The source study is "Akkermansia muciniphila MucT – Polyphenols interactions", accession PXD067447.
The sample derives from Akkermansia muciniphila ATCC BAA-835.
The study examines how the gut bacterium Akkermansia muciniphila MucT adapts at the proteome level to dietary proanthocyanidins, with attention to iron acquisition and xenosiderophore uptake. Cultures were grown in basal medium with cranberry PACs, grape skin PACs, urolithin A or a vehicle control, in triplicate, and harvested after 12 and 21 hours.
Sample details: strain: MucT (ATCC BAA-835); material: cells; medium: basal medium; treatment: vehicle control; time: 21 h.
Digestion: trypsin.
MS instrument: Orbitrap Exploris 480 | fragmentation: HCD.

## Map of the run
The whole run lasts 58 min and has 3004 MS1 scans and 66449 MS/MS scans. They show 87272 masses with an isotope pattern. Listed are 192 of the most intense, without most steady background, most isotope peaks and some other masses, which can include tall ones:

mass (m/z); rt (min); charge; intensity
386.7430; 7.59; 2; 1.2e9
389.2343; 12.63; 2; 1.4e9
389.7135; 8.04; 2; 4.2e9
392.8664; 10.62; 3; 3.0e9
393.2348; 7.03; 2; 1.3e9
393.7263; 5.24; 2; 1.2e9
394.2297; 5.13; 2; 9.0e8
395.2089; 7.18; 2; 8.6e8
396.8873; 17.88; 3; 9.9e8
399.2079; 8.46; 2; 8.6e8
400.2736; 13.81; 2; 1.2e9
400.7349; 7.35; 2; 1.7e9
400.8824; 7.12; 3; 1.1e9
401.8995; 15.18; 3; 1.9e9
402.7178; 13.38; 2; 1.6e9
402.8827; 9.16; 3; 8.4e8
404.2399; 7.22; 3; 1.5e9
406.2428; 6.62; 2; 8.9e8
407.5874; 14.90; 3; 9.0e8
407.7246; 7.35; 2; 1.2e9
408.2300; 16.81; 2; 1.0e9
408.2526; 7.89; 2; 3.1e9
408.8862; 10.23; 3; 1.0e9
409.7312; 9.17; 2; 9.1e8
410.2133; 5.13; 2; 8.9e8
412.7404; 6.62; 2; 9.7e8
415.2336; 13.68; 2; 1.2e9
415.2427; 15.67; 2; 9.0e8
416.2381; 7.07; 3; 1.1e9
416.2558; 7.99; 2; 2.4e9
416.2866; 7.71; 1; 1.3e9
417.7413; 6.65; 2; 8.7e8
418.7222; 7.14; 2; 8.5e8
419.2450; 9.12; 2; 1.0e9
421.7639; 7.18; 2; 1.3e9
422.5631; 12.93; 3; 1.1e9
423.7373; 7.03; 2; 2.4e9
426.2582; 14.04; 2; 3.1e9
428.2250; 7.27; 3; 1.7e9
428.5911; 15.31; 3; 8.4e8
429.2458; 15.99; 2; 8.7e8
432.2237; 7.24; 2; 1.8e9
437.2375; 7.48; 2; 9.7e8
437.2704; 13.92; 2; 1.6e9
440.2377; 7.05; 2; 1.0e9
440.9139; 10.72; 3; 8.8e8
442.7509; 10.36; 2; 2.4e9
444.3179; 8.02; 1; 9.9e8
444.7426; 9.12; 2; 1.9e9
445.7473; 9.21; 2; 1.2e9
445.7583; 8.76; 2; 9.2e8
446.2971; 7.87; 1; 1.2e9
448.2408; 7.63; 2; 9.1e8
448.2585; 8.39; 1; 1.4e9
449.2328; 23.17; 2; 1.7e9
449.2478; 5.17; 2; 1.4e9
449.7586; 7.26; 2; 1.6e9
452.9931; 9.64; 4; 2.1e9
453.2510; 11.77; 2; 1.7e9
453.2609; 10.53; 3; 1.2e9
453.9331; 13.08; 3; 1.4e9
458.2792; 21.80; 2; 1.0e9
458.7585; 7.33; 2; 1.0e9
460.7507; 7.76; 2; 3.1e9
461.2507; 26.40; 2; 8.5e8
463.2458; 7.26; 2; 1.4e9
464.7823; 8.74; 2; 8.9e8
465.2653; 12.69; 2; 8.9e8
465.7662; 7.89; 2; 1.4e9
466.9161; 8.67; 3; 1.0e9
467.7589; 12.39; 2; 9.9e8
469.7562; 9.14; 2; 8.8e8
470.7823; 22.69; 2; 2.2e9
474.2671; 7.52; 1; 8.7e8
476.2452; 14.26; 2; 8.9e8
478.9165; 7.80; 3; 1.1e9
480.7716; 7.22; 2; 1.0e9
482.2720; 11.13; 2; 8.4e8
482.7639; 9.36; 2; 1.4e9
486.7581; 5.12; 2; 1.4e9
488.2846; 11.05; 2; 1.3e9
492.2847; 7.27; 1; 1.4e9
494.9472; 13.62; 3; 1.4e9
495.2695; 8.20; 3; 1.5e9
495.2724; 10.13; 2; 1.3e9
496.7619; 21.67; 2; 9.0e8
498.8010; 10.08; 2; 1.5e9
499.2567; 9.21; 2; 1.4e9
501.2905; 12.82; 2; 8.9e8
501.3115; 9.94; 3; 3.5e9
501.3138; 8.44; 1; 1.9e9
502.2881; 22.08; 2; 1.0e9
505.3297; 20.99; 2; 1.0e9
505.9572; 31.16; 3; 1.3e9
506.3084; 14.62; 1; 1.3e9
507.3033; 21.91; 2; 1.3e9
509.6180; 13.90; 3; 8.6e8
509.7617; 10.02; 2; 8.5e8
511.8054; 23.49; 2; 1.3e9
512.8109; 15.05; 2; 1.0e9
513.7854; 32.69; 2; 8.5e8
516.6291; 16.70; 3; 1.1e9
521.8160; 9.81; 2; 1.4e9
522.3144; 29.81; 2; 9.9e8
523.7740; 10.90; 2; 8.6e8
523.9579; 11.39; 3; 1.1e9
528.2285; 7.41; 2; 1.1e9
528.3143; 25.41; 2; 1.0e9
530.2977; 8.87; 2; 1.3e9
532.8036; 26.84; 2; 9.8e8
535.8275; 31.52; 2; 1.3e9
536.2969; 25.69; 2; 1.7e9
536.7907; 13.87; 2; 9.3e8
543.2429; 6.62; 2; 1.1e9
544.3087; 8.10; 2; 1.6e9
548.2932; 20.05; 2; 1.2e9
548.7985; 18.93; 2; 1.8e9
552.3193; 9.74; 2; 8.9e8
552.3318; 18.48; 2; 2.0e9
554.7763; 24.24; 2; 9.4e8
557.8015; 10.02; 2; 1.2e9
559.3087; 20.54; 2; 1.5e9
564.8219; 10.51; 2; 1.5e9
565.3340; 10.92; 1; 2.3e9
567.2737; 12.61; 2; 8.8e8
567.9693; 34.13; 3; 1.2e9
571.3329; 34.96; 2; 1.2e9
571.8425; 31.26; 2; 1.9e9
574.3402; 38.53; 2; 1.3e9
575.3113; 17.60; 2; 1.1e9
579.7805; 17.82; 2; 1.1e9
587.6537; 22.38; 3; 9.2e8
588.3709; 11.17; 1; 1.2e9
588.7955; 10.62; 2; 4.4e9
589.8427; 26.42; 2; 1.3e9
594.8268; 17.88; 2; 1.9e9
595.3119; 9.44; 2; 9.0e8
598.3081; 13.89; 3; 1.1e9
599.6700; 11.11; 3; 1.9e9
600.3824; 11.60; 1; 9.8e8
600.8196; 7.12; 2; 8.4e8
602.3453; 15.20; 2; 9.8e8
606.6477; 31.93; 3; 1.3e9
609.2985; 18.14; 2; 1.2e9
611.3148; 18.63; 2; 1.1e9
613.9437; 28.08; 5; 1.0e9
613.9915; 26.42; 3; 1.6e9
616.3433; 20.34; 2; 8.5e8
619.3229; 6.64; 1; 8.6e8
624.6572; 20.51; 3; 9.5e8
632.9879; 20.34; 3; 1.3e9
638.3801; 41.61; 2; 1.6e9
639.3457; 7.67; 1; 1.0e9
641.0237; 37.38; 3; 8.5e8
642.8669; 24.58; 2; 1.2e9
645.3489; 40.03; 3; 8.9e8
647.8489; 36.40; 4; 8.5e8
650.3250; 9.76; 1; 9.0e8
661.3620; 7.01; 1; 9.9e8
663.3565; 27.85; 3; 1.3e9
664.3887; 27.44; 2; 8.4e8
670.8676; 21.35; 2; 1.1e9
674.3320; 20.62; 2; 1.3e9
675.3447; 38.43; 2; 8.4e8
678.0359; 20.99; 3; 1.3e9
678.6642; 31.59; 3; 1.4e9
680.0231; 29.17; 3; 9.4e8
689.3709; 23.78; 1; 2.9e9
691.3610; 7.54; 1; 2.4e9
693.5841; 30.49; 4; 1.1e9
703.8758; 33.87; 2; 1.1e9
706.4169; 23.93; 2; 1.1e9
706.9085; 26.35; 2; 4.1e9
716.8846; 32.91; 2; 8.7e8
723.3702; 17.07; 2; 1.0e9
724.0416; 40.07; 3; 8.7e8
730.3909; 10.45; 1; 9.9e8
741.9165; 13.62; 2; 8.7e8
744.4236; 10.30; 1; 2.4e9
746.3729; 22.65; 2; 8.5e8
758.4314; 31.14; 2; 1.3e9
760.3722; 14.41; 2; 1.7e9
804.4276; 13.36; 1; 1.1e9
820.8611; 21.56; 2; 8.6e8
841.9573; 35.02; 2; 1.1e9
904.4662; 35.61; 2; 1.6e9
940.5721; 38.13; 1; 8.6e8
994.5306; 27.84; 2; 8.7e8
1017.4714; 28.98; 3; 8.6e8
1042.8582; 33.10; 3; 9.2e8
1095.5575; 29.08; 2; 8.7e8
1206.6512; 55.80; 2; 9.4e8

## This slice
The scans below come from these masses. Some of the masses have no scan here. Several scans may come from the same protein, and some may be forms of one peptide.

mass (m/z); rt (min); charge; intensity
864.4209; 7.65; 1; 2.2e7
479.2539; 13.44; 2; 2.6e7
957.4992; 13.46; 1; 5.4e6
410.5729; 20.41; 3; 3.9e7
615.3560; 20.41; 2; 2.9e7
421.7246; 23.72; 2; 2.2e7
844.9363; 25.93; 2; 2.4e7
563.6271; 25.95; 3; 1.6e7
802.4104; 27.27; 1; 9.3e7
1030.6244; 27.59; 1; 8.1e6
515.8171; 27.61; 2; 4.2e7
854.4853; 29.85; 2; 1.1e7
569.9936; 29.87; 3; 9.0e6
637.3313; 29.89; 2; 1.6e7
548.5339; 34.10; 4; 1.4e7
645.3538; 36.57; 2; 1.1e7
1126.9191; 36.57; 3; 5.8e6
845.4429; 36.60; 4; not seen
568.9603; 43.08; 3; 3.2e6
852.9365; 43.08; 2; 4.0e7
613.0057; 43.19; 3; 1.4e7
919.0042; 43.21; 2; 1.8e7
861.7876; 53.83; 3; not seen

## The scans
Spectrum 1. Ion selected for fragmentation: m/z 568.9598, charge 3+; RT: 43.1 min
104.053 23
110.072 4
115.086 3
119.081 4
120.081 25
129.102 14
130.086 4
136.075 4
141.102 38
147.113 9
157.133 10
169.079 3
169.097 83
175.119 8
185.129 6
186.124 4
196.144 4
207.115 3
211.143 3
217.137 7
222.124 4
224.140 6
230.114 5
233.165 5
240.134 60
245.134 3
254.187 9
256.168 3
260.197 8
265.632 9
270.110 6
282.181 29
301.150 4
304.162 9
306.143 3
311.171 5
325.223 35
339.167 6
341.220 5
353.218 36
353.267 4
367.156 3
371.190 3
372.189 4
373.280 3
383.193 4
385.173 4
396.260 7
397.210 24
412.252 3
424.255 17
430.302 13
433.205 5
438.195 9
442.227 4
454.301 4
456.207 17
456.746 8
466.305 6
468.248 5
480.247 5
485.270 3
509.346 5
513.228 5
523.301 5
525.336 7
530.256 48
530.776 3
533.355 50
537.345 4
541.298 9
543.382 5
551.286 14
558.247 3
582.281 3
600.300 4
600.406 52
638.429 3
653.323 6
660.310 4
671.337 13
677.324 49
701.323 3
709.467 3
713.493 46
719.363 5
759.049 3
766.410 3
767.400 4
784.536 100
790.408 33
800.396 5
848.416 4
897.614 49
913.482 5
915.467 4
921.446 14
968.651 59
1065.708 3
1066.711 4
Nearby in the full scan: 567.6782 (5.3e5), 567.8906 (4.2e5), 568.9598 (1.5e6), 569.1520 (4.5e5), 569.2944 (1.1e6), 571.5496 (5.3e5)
Explained peaks: 175.12 y1 +R | 304.16 y2 +E | 433.21 y3 +E | 530.26 y4 +P | 265.63 y4²⁺ | 677.32 y5 +F | 339.17 y5²⁺ | 790.41 y6 +I | 921.45 y7 +M | 230.11 b2 +TQ | 301.15 b3 +A | 372.19 b4 +A | 485.27 b5 +L | 600.30 b6 +D | 671.34 b7 +A | 915.47 b9 +LM | 513.23 y4-NH3 | 468.25 b5-NH3 | 582.28 b6-H2O | 653.32 b7-H2O | 766.41 b8-H2O | 767.40 b8-NH3 | 256.17 int(AAL) | 371.19 int(AALD) | 104.05 immonium M | 120.08 immonium F
Peptide matches:
1. TQAALDALMIFPEER | near certain

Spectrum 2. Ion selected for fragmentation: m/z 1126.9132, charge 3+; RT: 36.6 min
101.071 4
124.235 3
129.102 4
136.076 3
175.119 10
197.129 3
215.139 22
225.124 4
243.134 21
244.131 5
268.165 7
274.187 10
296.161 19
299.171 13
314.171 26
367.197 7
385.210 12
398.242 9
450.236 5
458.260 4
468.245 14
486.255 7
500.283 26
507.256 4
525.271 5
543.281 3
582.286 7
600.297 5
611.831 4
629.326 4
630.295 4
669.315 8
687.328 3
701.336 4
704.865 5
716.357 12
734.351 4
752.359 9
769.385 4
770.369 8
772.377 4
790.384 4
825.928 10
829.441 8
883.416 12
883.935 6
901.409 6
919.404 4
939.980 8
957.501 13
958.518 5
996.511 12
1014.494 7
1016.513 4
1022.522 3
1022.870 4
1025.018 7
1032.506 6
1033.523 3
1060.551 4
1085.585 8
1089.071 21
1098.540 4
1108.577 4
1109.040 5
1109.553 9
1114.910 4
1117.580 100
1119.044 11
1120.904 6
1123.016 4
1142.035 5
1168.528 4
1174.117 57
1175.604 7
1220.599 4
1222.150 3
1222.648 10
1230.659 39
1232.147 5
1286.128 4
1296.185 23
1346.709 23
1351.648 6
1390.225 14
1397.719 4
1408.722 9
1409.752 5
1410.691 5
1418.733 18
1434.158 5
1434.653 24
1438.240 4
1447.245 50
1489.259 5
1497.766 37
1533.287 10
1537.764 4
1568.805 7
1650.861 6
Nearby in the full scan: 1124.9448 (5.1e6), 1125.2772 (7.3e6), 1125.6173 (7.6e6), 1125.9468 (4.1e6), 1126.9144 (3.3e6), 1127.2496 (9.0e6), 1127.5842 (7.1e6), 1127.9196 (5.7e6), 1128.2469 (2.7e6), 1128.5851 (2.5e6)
Explained peaks: 175.12 y1 +R | 274.19 y2 +V | 500.28 y4 +PE | 629.33 y5 +E | 716.36 y6 +S | 829.44 y7 +L | 957.50 y8 +Q | 1085.59 y9 +K | 1222.65 y10 +H | 611.83 y10²⁺ | 1408.72 y12 +GE | 704.87 y12²⁺ | 1537.76 y13 +E | 769.39 y13²⁺ | 1650.86 y14 +L | 825.93 y14²⁺ | 939.98 y16²⁺ +LD | 996.51 y17²⁺ +I | 1060.55 y18²⁺ +Q | 1089.07 y19²⁺ +G | 1117.58 y20²⁺ +G | 1174.12 y21²⁺ +I | 1230.66 y22²⁺ +L | 1296.19 y23²⁺ +M | 1346.71 y24²⁺ +T | 1390.23 y25²⁺ +S | 1418.73 y26²⁺ +G | 1447.25 y27²⁺ +G | 1497.77 y28²⁺ +T | 1533.29 y29²⁺ +A | 1022.52 y29³⁺ | 1568.81 y30²⁺ +A | 243.13 b2 +EL | 314.17 b3 +A | 385.21 b4 +A | 486.26 b5 +T | 543.28 b6 +G | 600.30 b7 +G | 687.33 b8 +S | 1032.51 b11 +TML | 1108.58 y20-H2O²⁺ | 1222.15 y22-NH3²⁺ | 1438.24 y27-H2O²⁺ | 1489.26 y28-NH3²⁺ | 225.12 b2-H2O | 296.16 b3-H2O | 367.20 b4-H2O | 468.25 b5-H2O | 525.27 b6-H2O | 582.29 b7-H2O | 669.32 b8-H2O | 770.37 b9-H2O | 901.41 b10-H2O | 1014.49 b11-H2O | 215.14 a2 | 458.26 a5 | 1120.90 p-H2O³⁺ | 244.13 int(AAT) | 299.17 int(GQI) | 101.07 immonium Q
Peptide matches:
1. ELAATGGSTMLIGGQILDLEGEHKQLSEPEVR | near certain

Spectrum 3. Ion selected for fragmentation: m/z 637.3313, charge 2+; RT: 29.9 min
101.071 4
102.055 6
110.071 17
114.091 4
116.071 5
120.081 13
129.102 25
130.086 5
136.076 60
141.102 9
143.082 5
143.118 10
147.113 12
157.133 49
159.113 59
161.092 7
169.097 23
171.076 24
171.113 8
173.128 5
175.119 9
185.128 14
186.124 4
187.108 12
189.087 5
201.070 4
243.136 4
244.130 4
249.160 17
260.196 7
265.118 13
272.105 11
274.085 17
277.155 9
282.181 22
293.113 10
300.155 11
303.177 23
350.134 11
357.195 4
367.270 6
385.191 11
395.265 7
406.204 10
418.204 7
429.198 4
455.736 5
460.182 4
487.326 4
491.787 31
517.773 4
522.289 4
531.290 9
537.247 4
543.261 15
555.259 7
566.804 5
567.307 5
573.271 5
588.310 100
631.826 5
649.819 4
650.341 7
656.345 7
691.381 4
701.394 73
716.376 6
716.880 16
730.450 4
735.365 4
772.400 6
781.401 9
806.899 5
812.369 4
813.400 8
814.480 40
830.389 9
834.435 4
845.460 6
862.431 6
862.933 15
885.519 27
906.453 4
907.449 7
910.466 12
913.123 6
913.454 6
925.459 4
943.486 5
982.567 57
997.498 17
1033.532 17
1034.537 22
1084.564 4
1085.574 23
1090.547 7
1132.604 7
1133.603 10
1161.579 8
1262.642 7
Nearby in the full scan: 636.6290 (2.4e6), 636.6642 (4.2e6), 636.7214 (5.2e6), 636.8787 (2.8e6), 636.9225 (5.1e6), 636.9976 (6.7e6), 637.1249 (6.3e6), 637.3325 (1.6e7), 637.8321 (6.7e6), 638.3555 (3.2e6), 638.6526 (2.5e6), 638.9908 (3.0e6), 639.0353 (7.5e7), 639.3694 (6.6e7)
Explained peaks: 175.12 y1 +R | 303.18 y3 +GA | 418.20 y4 +D | 531.29 y5 +L | 588.31 y6 +G | 701.39 y7 +I | 814.48 y8 +L | 885.52 y9 +A | 982.57 y10 +P | 491.79 y10²⁺ | 1085.57 y11 +C | 189.09 b2 +ST | 460.18 b5 +CPA | 573.27 b6 +L | 171.08 b2-H2O | 274.09 b3-H2O | 555.26 b6-H2O | 161.09 a2 | 272.11 int(CPA) | 282.18 int(PAL) | 385.19 int(CPAL) | 395.27 int(PALI)
Peptide matches:
1. STCPALIGLDGAR | near certain

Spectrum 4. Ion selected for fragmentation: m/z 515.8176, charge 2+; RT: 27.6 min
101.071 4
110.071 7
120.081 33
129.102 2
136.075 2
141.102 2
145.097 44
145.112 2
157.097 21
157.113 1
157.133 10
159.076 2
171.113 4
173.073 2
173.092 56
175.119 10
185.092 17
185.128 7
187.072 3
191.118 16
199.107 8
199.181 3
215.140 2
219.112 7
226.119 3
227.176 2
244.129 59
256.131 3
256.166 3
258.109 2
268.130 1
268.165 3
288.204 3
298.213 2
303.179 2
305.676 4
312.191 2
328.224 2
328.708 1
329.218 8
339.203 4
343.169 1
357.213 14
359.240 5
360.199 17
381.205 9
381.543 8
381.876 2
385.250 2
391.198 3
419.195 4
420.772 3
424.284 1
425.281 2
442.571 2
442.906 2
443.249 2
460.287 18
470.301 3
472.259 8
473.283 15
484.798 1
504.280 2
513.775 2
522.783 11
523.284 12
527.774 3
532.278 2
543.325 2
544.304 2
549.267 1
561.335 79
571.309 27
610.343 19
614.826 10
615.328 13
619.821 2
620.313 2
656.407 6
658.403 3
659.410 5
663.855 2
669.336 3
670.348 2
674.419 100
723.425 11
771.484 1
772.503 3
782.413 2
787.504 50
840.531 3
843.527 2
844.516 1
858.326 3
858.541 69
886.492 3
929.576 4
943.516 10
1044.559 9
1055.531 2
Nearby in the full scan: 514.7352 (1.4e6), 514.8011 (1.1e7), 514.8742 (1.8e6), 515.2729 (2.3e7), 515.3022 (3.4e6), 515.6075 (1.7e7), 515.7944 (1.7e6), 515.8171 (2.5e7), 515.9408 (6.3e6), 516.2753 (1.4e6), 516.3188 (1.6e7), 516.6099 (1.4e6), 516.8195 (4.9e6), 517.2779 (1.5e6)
Explained peaks: 175.12 y1 +R | 288.20 y2 +L | 359.24 y3 +A | 460.29 y4 +T | 561.34 y5 +T | 674.42 y6 +L | 787.50 y7 +L | 858.54 y8 +A | 929.58 y9 +A | 173.09 b2 +TA | 244.13 b3 +A | 357.21 b4 +L | 470.30 b5 +L | 543.33 y5-H2O | 544.30 y5-NH3 | 656.41 y6-H2O | 328.71 y6-H2O²⁺ | 385.25 y7-H2O²⁺ | 840.53 y8-H2O | 420.77 y8-H2O²⁺ | 226.12 b3-H2O | 339.20 b4-H2O | 145.10 a2 | 329.22 a4 | 157.13 int(AL-CO) | 185.13 int(AL) | 199.18 int(LL-CO) | 215.14 int(LT) | 227.18 int(LL) | 256.17 int(AAL) | 298.21 int(ALL) | 328.22 int(LLT)
Peptide matches:
1. TAALLTTALR | near certain

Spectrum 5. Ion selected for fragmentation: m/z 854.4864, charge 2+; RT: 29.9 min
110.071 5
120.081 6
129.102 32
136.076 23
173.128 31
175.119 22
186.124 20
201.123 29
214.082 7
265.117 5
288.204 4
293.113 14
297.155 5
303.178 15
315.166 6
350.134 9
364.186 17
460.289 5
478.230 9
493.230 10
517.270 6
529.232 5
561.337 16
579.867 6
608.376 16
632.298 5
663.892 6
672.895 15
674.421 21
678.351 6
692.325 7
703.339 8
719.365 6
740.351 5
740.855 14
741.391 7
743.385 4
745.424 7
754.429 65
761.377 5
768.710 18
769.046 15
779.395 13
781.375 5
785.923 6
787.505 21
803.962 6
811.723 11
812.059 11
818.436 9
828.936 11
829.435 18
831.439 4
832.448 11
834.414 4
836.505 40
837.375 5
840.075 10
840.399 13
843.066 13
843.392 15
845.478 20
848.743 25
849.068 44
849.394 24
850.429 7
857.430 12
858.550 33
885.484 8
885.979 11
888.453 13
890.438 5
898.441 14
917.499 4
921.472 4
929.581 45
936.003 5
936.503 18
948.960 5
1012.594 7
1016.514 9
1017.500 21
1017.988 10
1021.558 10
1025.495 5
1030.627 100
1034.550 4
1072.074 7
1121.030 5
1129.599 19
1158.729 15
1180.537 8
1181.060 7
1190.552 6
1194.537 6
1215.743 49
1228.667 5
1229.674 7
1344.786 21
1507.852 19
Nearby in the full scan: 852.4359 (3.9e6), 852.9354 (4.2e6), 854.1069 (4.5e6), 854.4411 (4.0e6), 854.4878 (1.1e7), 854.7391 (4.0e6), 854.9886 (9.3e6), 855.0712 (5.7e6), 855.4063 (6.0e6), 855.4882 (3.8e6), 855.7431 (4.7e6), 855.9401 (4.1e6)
Relative to scan 4, this peptide measures about 677.34 Da heavier. Shared peaks include scan 4's y1, y2, y4, y5, y6, y7, y8 and y9. Shifted by that mass: that scan's b2 to 850.43 (b8 here), b3 to 921.47 (b9 here), b4 to 1034.55 (b10 here).
Explained peaks: 175.12 y1 +R | 288.20 y2 +L | 460.29 y4 +TA | 561.34 y5 +T | 674.42 y6 +L | 787.51 y7 +L | 858.55 y8 +A | 929.58 y9 +A | 1030.63 y10 +T | 1158.73 y11 +K | 579.87 y11²⁺ | 1215.74 y12 +G | 608.38 y12²⁺ | 1344.79 y13 +E | 672.90 y13²⁺ | 1507.85 y14 +Y | 754.43 y14²⁺ | 803.96 y15²⁺ +V | 201.12 b2 +TV | 364.19 b3 +Y | 493.23 b4 +E | 678.35 b6 +GK | 779.40 b7 +T | 850.43 b8 +A | 921.47 b9 +A | 1034.55 b10 +L | 663.89 y13-H2O²⁺ | 745.42 y14-H2O²⁺ | 761.38 b7-H2O | 173.13 a2 | 845.48 p-H2O²⁺ | 186.12 int(GK) | 265.12 int(YE-CO) | 293.11 int(YE) | 297.16 int(EGK-H2O) | 315.17 int(EGK) | 350.13 int(YEG) | 478.23 int(YEGK) | 136.08 immonium Y
Peptide matches:
1. TVYEGKTAALLTTALR | near certain
Probable co-eluting peptide: SSGADTGLTISGGNLVLQGKADVDGAR/3 at m/z 853.77, with 303.18 y3 | 517.27 y5 | 632.30 y6 | 703.34 y7 | 831.44 y8 | 888.45 y9 | 1016.51 y10 | 1129.60 y11 | 1228.67 y12

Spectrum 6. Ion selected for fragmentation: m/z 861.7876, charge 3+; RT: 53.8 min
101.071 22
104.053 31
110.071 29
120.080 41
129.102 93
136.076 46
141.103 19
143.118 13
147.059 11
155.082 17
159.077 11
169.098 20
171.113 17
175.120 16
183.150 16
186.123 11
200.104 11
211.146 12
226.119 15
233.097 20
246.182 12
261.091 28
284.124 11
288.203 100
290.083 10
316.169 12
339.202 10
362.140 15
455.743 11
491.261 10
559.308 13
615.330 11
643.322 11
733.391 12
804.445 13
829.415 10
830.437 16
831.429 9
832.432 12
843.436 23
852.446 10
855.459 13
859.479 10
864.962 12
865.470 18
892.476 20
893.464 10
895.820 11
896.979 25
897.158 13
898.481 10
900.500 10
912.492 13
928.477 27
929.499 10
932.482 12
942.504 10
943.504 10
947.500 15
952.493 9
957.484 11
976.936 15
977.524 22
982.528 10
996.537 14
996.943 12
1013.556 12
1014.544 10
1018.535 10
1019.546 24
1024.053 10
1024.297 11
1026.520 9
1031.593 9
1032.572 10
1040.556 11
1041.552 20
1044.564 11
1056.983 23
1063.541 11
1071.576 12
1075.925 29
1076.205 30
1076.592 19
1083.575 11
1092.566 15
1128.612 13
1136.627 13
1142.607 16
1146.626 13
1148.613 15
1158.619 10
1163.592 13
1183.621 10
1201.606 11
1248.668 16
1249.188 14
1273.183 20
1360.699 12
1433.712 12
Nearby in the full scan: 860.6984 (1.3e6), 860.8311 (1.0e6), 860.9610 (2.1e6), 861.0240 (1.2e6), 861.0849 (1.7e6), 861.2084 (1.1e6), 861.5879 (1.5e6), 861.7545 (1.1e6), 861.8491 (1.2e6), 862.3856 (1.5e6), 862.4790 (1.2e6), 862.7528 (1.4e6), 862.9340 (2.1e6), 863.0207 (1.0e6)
Explained peaks: -
Peptide matches: not identified

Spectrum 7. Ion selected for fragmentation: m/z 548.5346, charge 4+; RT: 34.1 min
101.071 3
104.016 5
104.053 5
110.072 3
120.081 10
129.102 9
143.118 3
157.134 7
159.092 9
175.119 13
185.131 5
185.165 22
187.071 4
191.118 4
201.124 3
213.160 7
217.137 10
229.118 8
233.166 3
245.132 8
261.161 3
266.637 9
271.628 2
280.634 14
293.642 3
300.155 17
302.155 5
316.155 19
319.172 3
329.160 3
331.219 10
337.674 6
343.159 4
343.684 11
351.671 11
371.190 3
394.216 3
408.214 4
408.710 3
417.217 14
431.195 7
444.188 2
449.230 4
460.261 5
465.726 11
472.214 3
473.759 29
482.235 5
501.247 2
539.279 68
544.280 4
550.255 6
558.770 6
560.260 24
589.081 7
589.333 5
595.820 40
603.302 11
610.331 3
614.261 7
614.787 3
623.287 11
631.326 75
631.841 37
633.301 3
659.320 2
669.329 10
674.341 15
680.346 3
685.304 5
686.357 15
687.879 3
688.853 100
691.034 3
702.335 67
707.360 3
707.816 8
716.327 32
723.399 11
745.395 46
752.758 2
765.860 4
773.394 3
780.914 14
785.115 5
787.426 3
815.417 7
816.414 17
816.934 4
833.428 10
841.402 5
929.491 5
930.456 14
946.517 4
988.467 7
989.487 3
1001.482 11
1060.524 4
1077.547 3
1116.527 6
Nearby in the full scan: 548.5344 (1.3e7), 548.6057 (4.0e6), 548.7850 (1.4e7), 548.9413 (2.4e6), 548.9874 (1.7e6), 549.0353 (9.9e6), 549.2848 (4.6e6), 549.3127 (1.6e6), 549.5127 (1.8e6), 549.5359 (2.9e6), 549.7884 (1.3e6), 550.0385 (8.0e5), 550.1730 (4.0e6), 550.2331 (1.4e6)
Explained peaks: 175.12 y1 +R | 331.22 y2 +R | 460.26 y3 +E | 686.36 y5 +PE | 343.68 y5²⁺ | 833.43 y6 +F | 417.22 y6²⁺ | 946.52 y7 +I | 473.76 y7²⁺ | 1077.55 y8 +M | 539.28 y8²⁺ | 595.82 y9²⁺ +L | 688.85 y11²⁺ +DA | 745.40 y12²⁺ +L | 780.91 y13²⁺ +A | 560.26 b4 | 280.63 b4²⁺ | 316.16 b5²⁺ +A | 702.34 b6 +A | 351.67 b6²⁺ | 815.42 b7 +L | 408.21 b7²⁺ | 465.73 b8²⁺ +D | 1001.48 b9 +A | 501.25 b9²⁺ | 669.33 y5-NH3 | 929.49 y7-NH3 | 1060.52 y8-NH3 | 680.35 y11-NH3²⁺ | 271.63 b4-H2O²⁺ | 685.30 b6-NH3 | 343.16 b6-NH3²⁺ | 674.34 a6 | 787.43 a7 | 544.28 p-NH3⁴⁺ | 187.07 int(DA) | 201.12 int(LD-CO) | 217.14 int(LM-CO) | 229.12 int(LD) | 233.17 int(IF-CO) | 245.13 int(LM) | 261.16 int(IF) | 300.16 int(ALD) | 371.19 int(AALD) | 431.20 int(DALM) | 101.07 immonium Q | 104.05 immonium M | 120.08 immonium F
Peptide matches:
1. C[Propionamide]RTQAALDALMIFPEERR | likely

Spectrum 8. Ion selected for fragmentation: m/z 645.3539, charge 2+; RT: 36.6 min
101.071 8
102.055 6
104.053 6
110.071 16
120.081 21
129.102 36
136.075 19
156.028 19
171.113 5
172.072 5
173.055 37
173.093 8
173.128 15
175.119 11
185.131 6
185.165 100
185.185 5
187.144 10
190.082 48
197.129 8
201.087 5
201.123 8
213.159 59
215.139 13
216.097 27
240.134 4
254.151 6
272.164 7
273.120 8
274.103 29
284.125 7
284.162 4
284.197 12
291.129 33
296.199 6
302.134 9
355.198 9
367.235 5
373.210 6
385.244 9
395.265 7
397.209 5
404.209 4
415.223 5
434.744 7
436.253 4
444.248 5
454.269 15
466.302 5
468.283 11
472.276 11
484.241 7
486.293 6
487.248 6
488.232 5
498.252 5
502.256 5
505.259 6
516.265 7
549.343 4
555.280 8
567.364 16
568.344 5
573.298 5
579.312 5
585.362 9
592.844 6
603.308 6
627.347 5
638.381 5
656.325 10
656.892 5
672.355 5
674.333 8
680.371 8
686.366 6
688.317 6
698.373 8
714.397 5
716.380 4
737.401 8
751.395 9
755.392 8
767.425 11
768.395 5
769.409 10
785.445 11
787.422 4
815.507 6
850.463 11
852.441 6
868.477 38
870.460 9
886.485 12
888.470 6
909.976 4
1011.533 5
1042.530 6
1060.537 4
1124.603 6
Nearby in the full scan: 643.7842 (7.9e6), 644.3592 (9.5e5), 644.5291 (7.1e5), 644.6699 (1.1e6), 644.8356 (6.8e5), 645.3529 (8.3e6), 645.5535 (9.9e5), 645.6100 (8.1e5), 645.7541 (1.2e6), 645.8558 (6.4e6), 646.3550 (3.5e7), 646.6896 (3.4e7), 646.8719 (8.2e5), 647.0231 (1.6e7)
Explained peaks: 190.08 y2 +NG | 291.13 y3 +T | 404.21 y4 +L | 505.26 y5 +T | 213.16 b2 +LV | 284.20 b3 +A | 385.24 b4 +T | 472.28 b5 +S | 585.36 b6 +I | 785.45 b8 +AE | 886.49 b9 +T | 172.07 y2-H2O | 173.06 y2-NH3 | 273.12 y3-H2O | 274.10 y3-NH3 | 487.25 y5-H2O | 488.23 y5-NH3 | 688.32 y7-NH3 | 367.24 b4-H2O | 454.27 b5-H2O | 638.38 b7-H2O | 767.43 b8-H2O | 868.48 b9-H2O | 185.17 a2 | 171.11 int(VA) | 173.09 int(AT) | 173.13 int(SI-CO) | 187.14 int(TL-CO) | 197.13 int(TL-H2O) | 201.09 int(AE) | 201.12 int(SI) | 215.14 int(TL) | 216.10 int(TN) | 284.13 int(AET-H2O) | 302.13 int(AET) | 373.21 int(ATSI) | 102.06 immonium E
Peptide matches:
1. LVATSIAETLTNG | near certain

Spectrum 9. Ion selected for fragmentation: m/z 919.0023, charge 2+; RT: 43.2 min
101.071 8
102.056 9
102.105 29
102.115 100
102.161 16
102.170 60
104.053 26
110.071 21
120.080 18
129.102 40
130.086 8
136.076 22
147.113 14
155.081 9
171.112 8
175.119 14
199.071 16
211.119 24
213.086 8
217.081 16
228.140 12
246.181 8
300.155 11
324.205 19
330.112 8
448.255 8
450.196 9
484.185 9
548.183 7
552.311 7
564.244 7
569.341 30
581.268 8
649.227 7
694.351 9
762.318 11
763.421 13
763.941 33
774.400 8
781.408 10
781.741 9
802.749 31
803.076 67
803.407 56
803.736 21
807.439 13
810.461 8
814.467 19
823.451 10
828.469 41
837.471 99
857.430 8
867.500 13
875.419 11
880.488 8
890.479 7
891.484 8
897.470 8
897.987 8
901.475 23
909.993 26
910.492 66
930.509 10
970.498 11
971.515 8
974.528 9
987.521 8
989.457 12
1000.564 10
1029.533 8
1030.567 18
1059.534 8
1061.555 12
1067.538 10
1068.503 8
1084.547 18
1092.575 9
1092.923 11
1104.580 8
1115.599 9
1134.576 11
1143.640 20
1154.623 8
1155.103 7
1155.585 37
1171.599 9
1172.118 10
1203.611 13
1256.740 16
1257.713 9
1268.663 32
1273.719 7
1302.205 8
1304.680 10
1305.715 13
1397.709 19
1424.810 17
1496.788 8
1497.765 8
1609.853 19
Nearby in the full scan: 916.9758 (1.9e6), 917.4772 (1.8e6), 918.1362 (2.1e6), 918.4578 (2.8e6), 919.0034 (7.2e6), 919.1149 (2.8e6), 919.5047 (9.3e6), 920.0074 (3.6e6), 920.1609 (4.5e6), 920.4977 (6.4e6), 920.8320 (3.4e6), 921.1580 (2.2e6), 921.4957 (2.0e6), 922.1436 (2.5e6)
Explained peaks: 581.27 y4 | 694.35 y5 +L | 807.44 y6 +L | 970.50 y7 +Y | 1084.55 y8 +N | 1155.59 y9 +A | 1268.66 y10 +L | 1397.71 y11 +E | 1496.79 y12 +V | 1609.85 y13 +L | 569.34 b5 | 867.50 b8 +LAN | 1030.57 b9 +Y | 1143.64 b10 +L | 1256.74 b11 +L | 763.94 b13²⁺ +NR | 828.47 b14²⁺ +E | 450.20 y3-NH3 | 564.24 y4-NH3 | 211.12 b2-NH3 | 324.21 b3-NH3 | 552.31 b5-NH3 | 909.99 p-H2O²⁺ | 910.49 p-NH3²⁺ | 102.06 immonium E | 136.08 immonium Y
Peptide matches:
1. ARLVELANYLLNREY | near certain

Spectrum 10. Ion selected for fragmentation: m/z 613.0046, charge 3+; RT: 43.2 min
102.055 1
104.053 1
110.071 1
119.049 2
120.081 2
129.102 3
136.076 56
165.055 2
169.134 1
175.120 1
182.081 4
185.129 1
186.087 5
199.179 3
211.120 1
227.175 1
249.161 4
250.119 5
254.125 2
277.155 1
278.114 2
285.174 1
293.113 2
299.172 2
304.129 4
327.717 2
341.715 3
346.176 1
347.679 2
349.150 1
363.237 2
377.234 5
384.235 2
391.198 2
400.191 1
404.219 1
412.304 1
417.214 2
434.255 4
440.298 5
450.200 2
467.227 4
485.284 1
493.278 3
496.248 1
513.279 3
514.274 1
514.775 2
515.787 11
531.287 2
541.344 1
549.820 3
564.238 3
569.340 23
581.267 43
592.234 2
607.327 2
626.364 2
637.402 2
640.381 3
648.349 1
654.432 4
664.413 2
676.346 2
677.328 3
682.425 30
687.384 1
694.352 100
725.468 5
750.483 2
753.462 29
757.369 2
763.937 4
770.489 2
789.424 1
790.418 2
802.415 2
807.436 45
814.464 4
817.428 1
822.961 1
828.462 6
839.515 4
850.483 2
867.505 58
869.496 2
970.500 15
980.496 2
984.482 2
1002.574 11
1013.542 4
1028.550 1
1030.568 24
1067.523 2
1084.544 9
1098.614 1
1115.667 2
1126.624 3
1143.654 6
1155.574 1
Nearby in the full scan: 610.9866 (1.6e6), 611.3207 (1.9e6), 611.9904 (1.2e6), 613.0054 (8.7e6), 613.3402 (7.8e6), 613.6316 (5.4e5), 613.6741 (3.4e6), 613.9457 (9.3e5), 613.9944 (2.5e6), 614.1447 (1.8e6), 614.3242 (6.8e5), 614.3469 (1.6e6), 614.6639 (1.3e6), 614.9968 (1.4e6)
Same neutral mass as scan 9, at another charge and at about the same time. Recurring here: that scan's b13²⁺, b14²⁺, y4, y5, y6, y7, y8 and y9.
Explained peaks: 182.08 y1 +Y | 467.23 y3 +RE | 581.27 y4 +N | 694.35 y5 +L | 347.68 y5²⁺ | 807.44 y6 +L | 404.22 y6²⁺ | 970.50 y7 +Y | 1084.54 y8 +N | 1155.57 y9 +A | 440.30 b4 | 569.34 b5 +E | 285.17 b5²⁺ | 682.43 b6 +L | 341.72 b6²⁺ | 753.46 b7 +A | 377.23 b7²⁺ | 867.51 b8 +N | 434.26 b8²⁺ | 1030.57 b9 +Y | 515.79 b9²⁺ | 1143.65 b10 +L | 763.94 b13²⁺ +LNR | 828.46 b14²⁺ +E | 293.11 y2-H2O | 450.20 y3-NH3 | 564.24 y4-NH3 | 676.35 y5-H2O | 677.33 y5-NH3 | 789.42 y6-H2O | 1067.52 y8-NH3 | 211.12 b2-NH3 | 664.41 b6-H2O | 850.48 b8-NH3 | 1013.54 b9-NH3 | 1126.62 b10-NH3 | 412.30 a4 | 541.34 a5 | 654.43 a6 | 725.47 a7 | 839.52 a8 | 1002.57 a9 | 607.33 p-NH3³⁺ | 185.13 int(LA) | 186.09 int(AN) | 199.18 int(LL-CO) | 227.18 int(LL) | 249.16 int(YL-CO) | 250.12 int(NY-CO) | 277.16 int(YL) | 278.11 int(NY) | 299.17 int(LAN) | 349.15 int(ANY) | 384.24 int(LNR) | 391.20 int(NYL) | 400.19 int(NRE) | 513.28 int(LNRE) | 102.06 immonium E | 136.08 immonium Y
Peptide matches:
1. ARLVELANYLLNREY | near certain

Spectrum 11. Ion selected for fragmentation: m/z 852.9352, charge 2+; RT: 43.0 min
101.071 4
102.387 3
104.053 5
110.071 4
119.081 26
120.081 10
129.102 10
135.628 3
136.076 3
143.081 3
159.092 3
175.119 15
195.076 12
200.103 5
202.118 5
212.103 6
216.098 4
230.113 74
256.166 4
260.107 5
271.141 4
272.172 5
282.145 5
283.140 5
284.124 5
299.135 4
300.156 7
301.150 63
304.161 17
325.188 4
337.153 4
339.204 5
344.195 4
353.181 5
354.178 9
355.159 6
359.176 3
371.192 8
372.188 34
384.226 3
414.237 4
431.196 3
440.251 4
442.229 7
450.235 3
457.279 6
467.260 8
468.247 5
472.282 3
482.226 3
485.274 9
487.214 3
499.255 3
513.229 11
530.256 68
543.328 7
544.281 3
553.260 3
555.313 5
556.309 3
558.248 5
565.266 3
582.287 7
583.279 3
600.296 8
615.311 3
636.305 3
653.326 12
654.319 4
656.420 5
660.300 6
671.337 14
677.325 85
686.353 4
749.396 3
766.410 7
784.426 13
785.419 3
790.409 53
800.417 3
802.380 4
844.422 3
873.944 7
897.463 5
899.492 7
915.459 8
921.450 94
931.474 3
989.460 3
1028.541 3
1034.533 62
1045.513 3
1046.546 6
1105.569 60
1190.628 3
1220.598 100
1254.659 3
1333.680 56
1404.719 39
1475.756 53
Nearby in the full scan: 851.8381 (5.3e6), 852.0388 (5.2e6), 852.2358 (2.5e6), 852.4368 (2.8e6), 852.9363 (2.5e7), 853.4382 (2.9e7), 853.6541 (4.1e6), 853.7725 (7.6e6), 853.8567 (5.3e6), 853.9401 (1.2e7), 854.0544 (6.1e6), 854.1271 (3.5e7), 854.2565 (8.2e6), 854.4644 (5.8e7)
The same neutral mass as scan 1, in a different charge state and at about the same time. Shared peaks include scan 1's b7, b9, y1, y2, y4, y5, y6 and y7.
Explained peaks: 175.12 y1 +R | 304.16 y2 +E | 530.26 y4 +PE | 677.33 y5 +F | 790.41 y6 +I | 921.45 y7 +M | 1034.53 y8 +L | 1105.57 y9 +A | 1220.60 y10 +D | 1333.68 y11 +L | 1404.72 y12 +A | 1475.76 y13 +A | 230.11 b2 +TQ | 301.15 b3 +A | 372.19 b4 +A | 485.27 b5 +L | 600.30 b6 +D | 671.34 b7 +A | 784.43 b8 +L | 915.46 b9 +M | 1028.54 b10 +I | 513.23 y4-NH3 | 660.30 y5-NH3 | 544.28 y9-H2O²⁺ | 212.10 b2-H2O | 283.14 b3-H2O | 284.12 b3-NH3 | 354.18 b4-H2O | 355.16 b4-NH3 | 467.26 b5-H2O | 468.25 b5-NH3 | 582.29 b6-H2O | 653.33 b7-H2O | 766.41 b8-H2O | 1254.66 b12-H2O | 202.12 a2 | 344.20 a4 | 457.28 a5 | 844.42 p-NH3²⁺ | 143.08 int(AA) | 200.10 int(QA) | 256.17 int(AAL) | 271.14 int(QAA) | 300.16 int(ALD) | 371.19 int(AALD) | 384.23 int(QAAL) | 431.20 int(DALM) | 101.07 immonium Q | 104.05 immonium M | 120.08 immonium F
Peptide matches:
1. TQAALDALMIFPEER | near certain

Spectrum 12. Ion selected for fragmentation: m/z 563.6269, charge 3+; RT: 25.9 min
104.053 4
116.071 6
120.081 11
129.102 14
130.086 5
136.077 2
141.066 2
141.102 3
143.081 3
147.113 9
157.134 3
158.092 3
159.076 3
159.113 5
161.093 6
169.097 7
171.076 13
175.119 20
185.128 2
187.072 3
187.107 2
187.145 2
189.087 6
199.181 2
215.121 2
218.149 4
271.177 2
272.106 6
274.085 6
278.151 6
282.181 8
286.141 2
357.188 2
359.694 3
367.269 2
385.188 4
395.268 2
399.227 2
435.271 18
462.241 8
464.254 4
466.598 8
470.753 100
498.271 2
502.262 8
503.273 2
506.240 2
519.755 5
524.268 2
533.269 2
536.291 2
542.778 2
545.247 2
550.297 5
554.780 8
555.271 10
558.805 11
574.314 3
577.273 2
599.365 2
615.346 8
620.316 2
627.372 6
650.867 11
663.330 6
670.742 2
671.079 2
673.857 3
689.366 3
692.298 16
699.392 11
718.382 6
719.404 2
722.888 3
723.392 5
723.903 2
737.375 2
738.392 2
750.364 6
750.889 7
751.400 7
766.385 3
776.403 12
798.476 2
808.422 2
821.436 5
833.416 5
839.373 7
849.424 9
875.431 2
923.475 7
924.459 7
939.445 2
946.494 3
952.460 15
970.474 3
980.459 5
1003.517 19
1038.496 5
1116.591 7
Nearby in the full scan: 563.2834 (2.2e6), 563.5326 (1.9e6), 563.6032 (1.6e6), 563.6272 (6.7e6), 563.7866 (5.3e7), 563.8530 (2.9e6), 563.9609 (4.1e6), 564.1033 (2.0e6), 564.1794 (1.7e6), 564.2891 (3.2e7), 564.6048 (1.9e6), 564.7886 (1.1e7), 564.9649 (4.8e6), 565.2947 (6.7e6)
Against scan 3, this peptide measures about 415.21 Da heavier. Recurring here: scan 3's b2. Moved by the same mass: scan 3's y3 to 718.38 (y7 here), y4 to 833.42 (y8 here), y5 to 946.49 (y9 here), y6 to 1003.52 (y10 here), y7 to 1116.59 (y11 here).
Explained peaks: 147.11 y1 +K | 218.15 y2 +A | 718.38 y7 | 359.69 y7²⁺ | 833.42 y8 +D | 946.49 y9 +L | 1003.52 y10 +G | 502.26 y10²⁺ | 1116.59 y11 +I | 558.81 y11²⁺ | 615.35 y12²⁺ +L | 650.87 y13²⁺ +A | 699.39 y14²⁺ +P | 466.60 y14³⁺ | 750.89 y15²⁺ +C | 189.09 b2 +ST | 129.10 y1-H2O | 130.09 y1-NH3 | 550.30 y11-NH3²⁺ | 171.08 b2-H2O | 274.09 b3-H2O | 663.33 b14-NH3²⁺ | 161.09 a2 | 272.11 int(CPA) | 282.18 int(PAL) | 286.14 int(GLD) | 385.19 int(CPAL) | 395.27 int(PALI) | 399.23 int(IGLD)
Peptide matches:
1. STCPALIGLDGARSEAK | near certain
Probable co-eluting peptide: ADFSRDFLR/2 at m/z 563.79, with 175.12 y1 | 187.07 b2 | 435.27 y3 | 577.27 b5 | 692.30 b6 | 839.37 b7

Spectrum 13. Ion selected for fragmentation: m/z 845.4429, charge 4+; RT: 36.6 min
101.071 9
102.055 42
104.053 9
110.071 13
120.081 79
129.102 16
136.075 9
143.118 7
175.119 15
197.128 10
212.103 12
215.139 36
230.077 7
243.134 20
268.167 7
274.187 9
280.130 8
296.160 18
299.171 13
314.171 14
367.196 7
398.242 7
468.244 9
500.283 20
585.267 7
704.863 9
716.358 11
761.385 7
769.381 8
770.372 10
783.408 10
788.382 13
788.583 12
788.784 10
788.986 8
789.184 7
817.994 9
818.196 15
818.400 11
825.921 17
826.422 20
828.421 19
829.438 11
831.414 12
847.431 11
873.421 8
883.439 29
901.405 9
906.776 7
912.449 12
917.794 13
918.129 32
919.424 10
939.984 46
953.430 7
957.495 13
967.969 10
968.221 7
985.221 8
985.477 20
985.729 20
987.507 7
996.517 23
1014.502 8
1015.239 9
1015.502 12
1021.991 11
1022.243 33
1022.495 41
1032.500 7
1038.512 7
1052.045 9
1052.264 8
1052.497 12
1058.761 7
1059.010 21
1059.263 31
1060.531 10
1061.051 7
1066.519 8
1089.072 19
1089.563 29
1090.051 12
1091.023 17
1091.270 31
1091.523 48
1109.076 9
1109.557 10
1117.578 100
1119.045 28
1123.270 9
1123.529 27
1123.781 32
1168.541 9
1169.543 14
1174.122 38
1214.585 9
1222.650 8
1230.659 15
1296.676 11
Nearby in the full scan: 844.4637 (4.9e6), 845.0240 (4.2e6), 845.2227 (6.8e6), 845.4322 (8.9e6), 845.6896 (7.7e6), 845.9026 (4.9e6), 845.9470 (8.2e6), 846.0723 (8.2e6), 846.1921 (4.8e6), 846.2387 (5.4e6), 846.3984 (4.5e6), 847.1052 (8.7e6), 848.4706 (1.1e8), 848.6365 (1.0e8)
The same neutral mass as scan 2, at another charge and at about the same time. Shared peaks include scan 2's y13²⁺, y14²⁺, y16²⁺, y17²⁺, y19²⁺, y20²⁺, y21²⁺ and y22²⁺.
Explained peaks: 175.12 y1 +R | 274.19 y2 +V | 500.28 y4 +PE | 716.36 y6 +SE | 829.44 y7 +L | 957.50 y8 +Q | 1222.65 y10 +HK | 704.86 y12²⁺ +GE | 769.38 y13²⁺ +E | 825.92 y14²⁺ +L | 883.44 y15²⁺ +D | 939.98 y16²⁺ +L | 996.52 y17²⁺ +I | 1089.07 y19²⁺ +GQ | 1117.58 y20²⁺ +G | 1174.12 y21²⁺ +I | 1230.66 y22²⁺ +L | 243.13 b2 +EL | 314.17 b3 +A | 788.38 b9 | 919.42 b10 +M | 1032.50 b11 +L | 987.51 y17-H2O²⁺ | 1052.05 y18-NH3²⁺ | 1109.08 y20-NH3²⁺ | 296.16 b3-H2O | 367.20 b4-H2O | 468.24 b5-H2O | 770.37 b9-H2O | 901.41 b10-H2O | 1014.50 b11-H2O | 102.06 a1 | 215.14 a2 | 299.17 int(GQI) | 101.07 immonium Q | 104.05 immonium M | 110.07 immonium H | 826.42 y14²⁺ M+1
Peptide matches:
1. ELAATGGSTMLIGGQILDLEGEHKQLSEPEVR | very likely

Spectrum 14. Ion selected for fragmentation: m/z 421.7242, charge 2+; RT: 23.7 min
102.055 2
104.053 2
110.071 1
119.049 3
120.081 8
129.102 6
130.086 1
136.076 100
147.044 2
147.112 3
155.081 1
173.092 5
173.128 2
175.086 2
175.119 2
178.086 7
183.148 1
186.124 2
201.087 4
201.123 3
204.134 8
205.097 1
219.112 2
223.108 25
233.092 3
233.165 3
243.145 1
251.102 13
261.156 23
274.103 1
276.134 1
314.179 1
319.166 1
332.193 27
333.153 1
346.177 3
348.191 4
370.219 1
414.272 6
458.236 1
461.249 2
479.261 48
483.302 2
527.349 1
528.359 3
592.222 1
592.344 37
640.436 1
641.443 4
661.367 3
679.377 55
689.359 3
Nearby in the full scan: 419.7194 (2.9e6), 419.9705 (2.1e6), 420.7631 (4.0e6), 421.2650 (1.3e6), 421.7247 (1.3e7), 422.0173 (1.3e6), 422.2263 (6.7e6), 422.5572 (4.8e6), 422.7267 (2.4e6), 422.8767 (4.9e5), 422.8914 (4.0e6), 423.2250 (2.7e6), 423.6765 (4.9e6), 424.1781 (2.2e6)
Explained peaks: 147.11 y1 +K | 204.13 y2 +G | 261.16 y3 +G | 332.19 y4 +A | 479.26 y5 +F | 592.34 y6 +I | 679.38 y7 +S | 251.10 b2 +YS | 129.10 y1-H2O | 130.09 y1-NH3 | 186.12 y2-H2O | 243.15 y3-H2O | 314.18 y4-H2O | 661.37 y7-H2O | 233.09 b2-H2O | 346.18 b3-H2O | 223.11 a2 | 173.13 int(SI-CO) | 201.12 int(SI) | 219.11 int(FA) | 276.13 int(FAG) | 333.15 int(FAGG) | 348.19 int(SIF) | 120.08 immonium F | 136.08 immonium Y
Peptide matches:
1. YSIFAGGK | near certain

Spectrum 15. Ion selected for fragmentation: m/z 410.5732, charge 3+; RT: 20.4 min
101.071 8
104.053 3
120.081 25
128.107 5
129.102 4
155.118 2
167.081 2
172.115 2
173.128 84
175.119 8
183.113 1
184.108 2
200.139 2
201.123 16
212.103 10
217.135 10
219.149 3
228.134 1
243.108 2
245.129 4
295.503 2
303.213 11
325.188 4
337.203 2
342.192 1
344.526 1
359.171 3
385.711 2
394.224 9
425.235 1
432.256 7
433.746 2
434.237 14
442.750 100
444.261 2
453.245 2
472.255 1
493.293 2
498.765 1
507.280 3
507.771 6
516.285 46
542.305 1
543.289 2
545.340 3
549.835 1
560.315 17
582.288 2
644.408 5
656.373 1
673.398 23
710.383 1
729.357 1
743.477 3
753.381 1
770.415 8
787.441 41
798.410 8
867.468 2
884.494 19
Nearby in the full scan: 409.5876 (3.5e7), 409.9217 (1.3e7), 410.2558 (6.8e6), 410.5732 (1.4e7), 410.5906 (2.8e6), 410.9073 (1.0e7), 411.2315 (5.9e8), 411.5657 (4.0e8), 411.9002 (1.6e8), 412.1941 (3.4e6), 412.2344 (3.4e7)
Explained peaks: 175.12 y1 +R | 303.21 y2 +K | 545.34 y4 +EL | 644.41 y5 +V | 743.48 y6 +V | 493.29 y8²⁺ +NQ | 549.84 y9²⁺ +L | 245.13 b2 +ML | 359.17 b3 +N | 200.14 y3-NH3²⁺ | 217.14 a2 | 101.07 immonium Q | 104.05 immonium M
Peptide matches:
1. MLNQVVELKR | very likely
Probable co-eluting peptide: TVFPNLQEKR/3 at m/z 411.23, with 201.12 b2 | 432.26 y3 | 560.32 y4 | 673.40 y5 | 787.44 y6 | 884.49 y7

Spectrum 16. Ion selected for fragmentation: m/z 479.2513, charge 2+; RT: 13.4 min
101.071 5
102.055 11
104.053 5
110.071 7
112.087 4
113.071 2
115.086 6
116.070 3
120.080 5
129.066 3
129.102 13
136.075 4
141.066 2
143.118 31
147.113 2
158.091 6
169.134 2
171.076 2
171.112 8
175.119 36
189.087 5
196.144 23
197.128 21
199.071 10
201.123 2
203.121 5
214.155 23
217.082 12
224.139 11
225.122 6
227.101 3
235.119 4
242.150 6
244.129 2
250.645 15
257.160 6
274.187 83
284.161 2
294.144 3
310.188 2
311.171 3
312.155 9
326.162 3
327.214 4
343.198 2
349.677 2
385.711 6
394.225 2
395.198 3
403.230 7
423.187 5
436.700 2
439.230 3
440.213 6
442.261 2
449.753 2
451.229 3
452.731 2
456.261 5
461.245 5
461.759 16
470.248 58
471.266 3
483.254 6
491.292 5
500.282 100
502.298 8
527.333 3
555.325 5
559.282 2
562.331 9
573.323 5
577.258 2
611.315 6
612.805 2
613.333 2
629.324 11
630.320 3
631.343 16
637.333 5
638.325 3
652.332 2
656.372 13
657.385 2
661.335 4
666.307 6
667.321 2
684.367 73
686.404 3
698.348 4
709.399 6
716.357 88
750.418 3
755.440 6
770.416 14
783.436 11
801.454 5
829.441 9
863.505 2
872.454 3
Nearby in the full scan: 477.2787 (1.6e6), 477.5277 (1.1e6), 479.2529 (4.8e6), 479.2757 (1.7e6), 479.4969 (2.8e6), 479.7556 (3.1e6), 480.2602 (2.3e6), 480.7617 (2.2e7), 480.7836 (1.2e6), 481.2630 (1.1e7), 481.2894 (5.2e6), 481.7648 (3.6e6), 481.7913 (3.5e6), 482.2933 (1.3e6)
Against scan 2, this peptide measures about 2421.23 Da lighter. Recurring here: that scan's y1, y2, y4, y5, y6 and y7.
Explained peaks: 175.12 y1 +R | 274.19 y2 +V | 403.23 y3 +E | 500.28 y4 +P | 250.65 y4²⁺ | 629.32 y5 +E | 716.36 y6 +S | 829.44 y7 +L | 242.15 b2 +QL | 158.09 y1-NH3 | 257.16 y2-NH3 | 483.25 y4-NH3 | 611.32 y5-H2O | 698.35 y6-H2O | 349.68 y6-H2O²⁺ | 224.14 b2-H2O | 225.12 b2-NH3 | 311.17 b3-H2O | 312.16 b3-NH3 | 440.21 b4-H2O | 666.31 b6-H2O | 101.07 a1 | 214.16 a2 | 470.25 p-H2O²⁺ | 189.09 int(SE-CO) | 199.07 int(SE-H2O) | 201.12 int(LS) | 217.08 int(SE) | 227.10 int(EP) | 102.06 immonium E | 112.09 immonium R-NH3
Peptide matches:
1. QLSEPEVR | very likely

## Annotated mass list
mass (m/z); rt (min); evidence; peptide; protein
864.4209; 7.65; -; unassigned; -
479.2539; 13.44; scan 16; QLSEPEVR; Polyprenyl synthetase (B2URK4)
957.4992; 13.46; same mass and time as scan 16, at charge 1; QLSEPEVR; Polyprenyl synthetase (B2URK4)
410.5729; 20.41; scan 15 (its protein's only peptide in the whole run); MLNQVVELKR; FeS assembly SUF system protein SufT (B2ULN3) (rests on one peptide)
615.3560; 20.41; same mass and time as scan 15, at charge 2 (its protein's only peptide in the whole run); MLNQVVELKR; FeS assembly SUF system protein SufT (B2ULN3) (rests on one peptide)
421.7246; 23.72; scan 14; YSIFAGGK; Polyprenyl synthetase (B2URK4)
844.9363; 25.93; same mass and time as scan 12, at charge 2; STCPALIGLDGARSEAK; Polyprenyl synthetase (B2URK4)
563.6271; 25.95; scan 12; STCPALIGLDGARSEAK; Polyprenyl synthetase (B2URK4)
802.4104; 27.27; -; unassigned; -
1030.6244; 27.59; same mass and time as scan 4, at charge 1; TAALLTTALR; Polyprenyl synthetase (B2URK4)
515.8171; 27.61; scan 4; TAALLTTALR; Polyprenyl synthetase (B2URK4)
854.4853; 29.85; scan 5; TVYEGKTAALLTTALR; Polyprenyl synthetase (B2URK4)
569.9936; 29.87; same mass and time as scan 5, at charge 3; TVYEGKTAALLTTALR; Polyprenyl synthetase (B2URK4)
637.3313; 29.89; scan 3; STCPALIGLDGAR; Polyprenyl synthetase (B2URK4)
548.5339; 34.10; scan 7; C[Propionamide]RTQAALDALMIFPEERR (uncertain); Polyprenyl synthetase (B2URK4), if the peptide is right
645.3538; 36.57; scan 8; LVATSIAETLTNG; Lipopolysaccharide-assembly (B2UPG9)
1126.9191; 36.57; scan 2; ELAATGGSTMLIGGQILDLEGEHKQLSEPEVR; Polyprenyl synthetase (B2URK4)
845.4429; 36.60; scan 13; ELAATGGSTMLIGGQILDLEGEHKQLSEPEVR; Polyprenyl synthetase (B2URK4)
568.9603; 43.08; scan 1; TQAALDALMIFPEER; Polyprenyl synthetase (B2URK4)
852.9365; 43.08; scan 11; TQAALDALMIFPEER; Polyprenyl synthetase (B2URK4)
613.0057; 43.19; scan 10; ARLVELANYLLNREY; Polyprenyl synthetase (B2URK4)
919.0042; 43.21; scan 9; ARLVELANYLLNREY; Polyprenyl synthetase (B2URK4)
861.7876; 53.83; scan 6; unassigned; -

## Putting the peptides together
- Scans 1, 2, 3, 4, 5, 9, 10, 11, 12, 13, 14 and 16: 9 peptides of Polyprenyl synthetase (Amuc_1264, B2URK4). These scans cover residues 41-48, 145-192, 248-264, 267-281 and 283-297 of its 297 residues. Scan 7 may belong here too.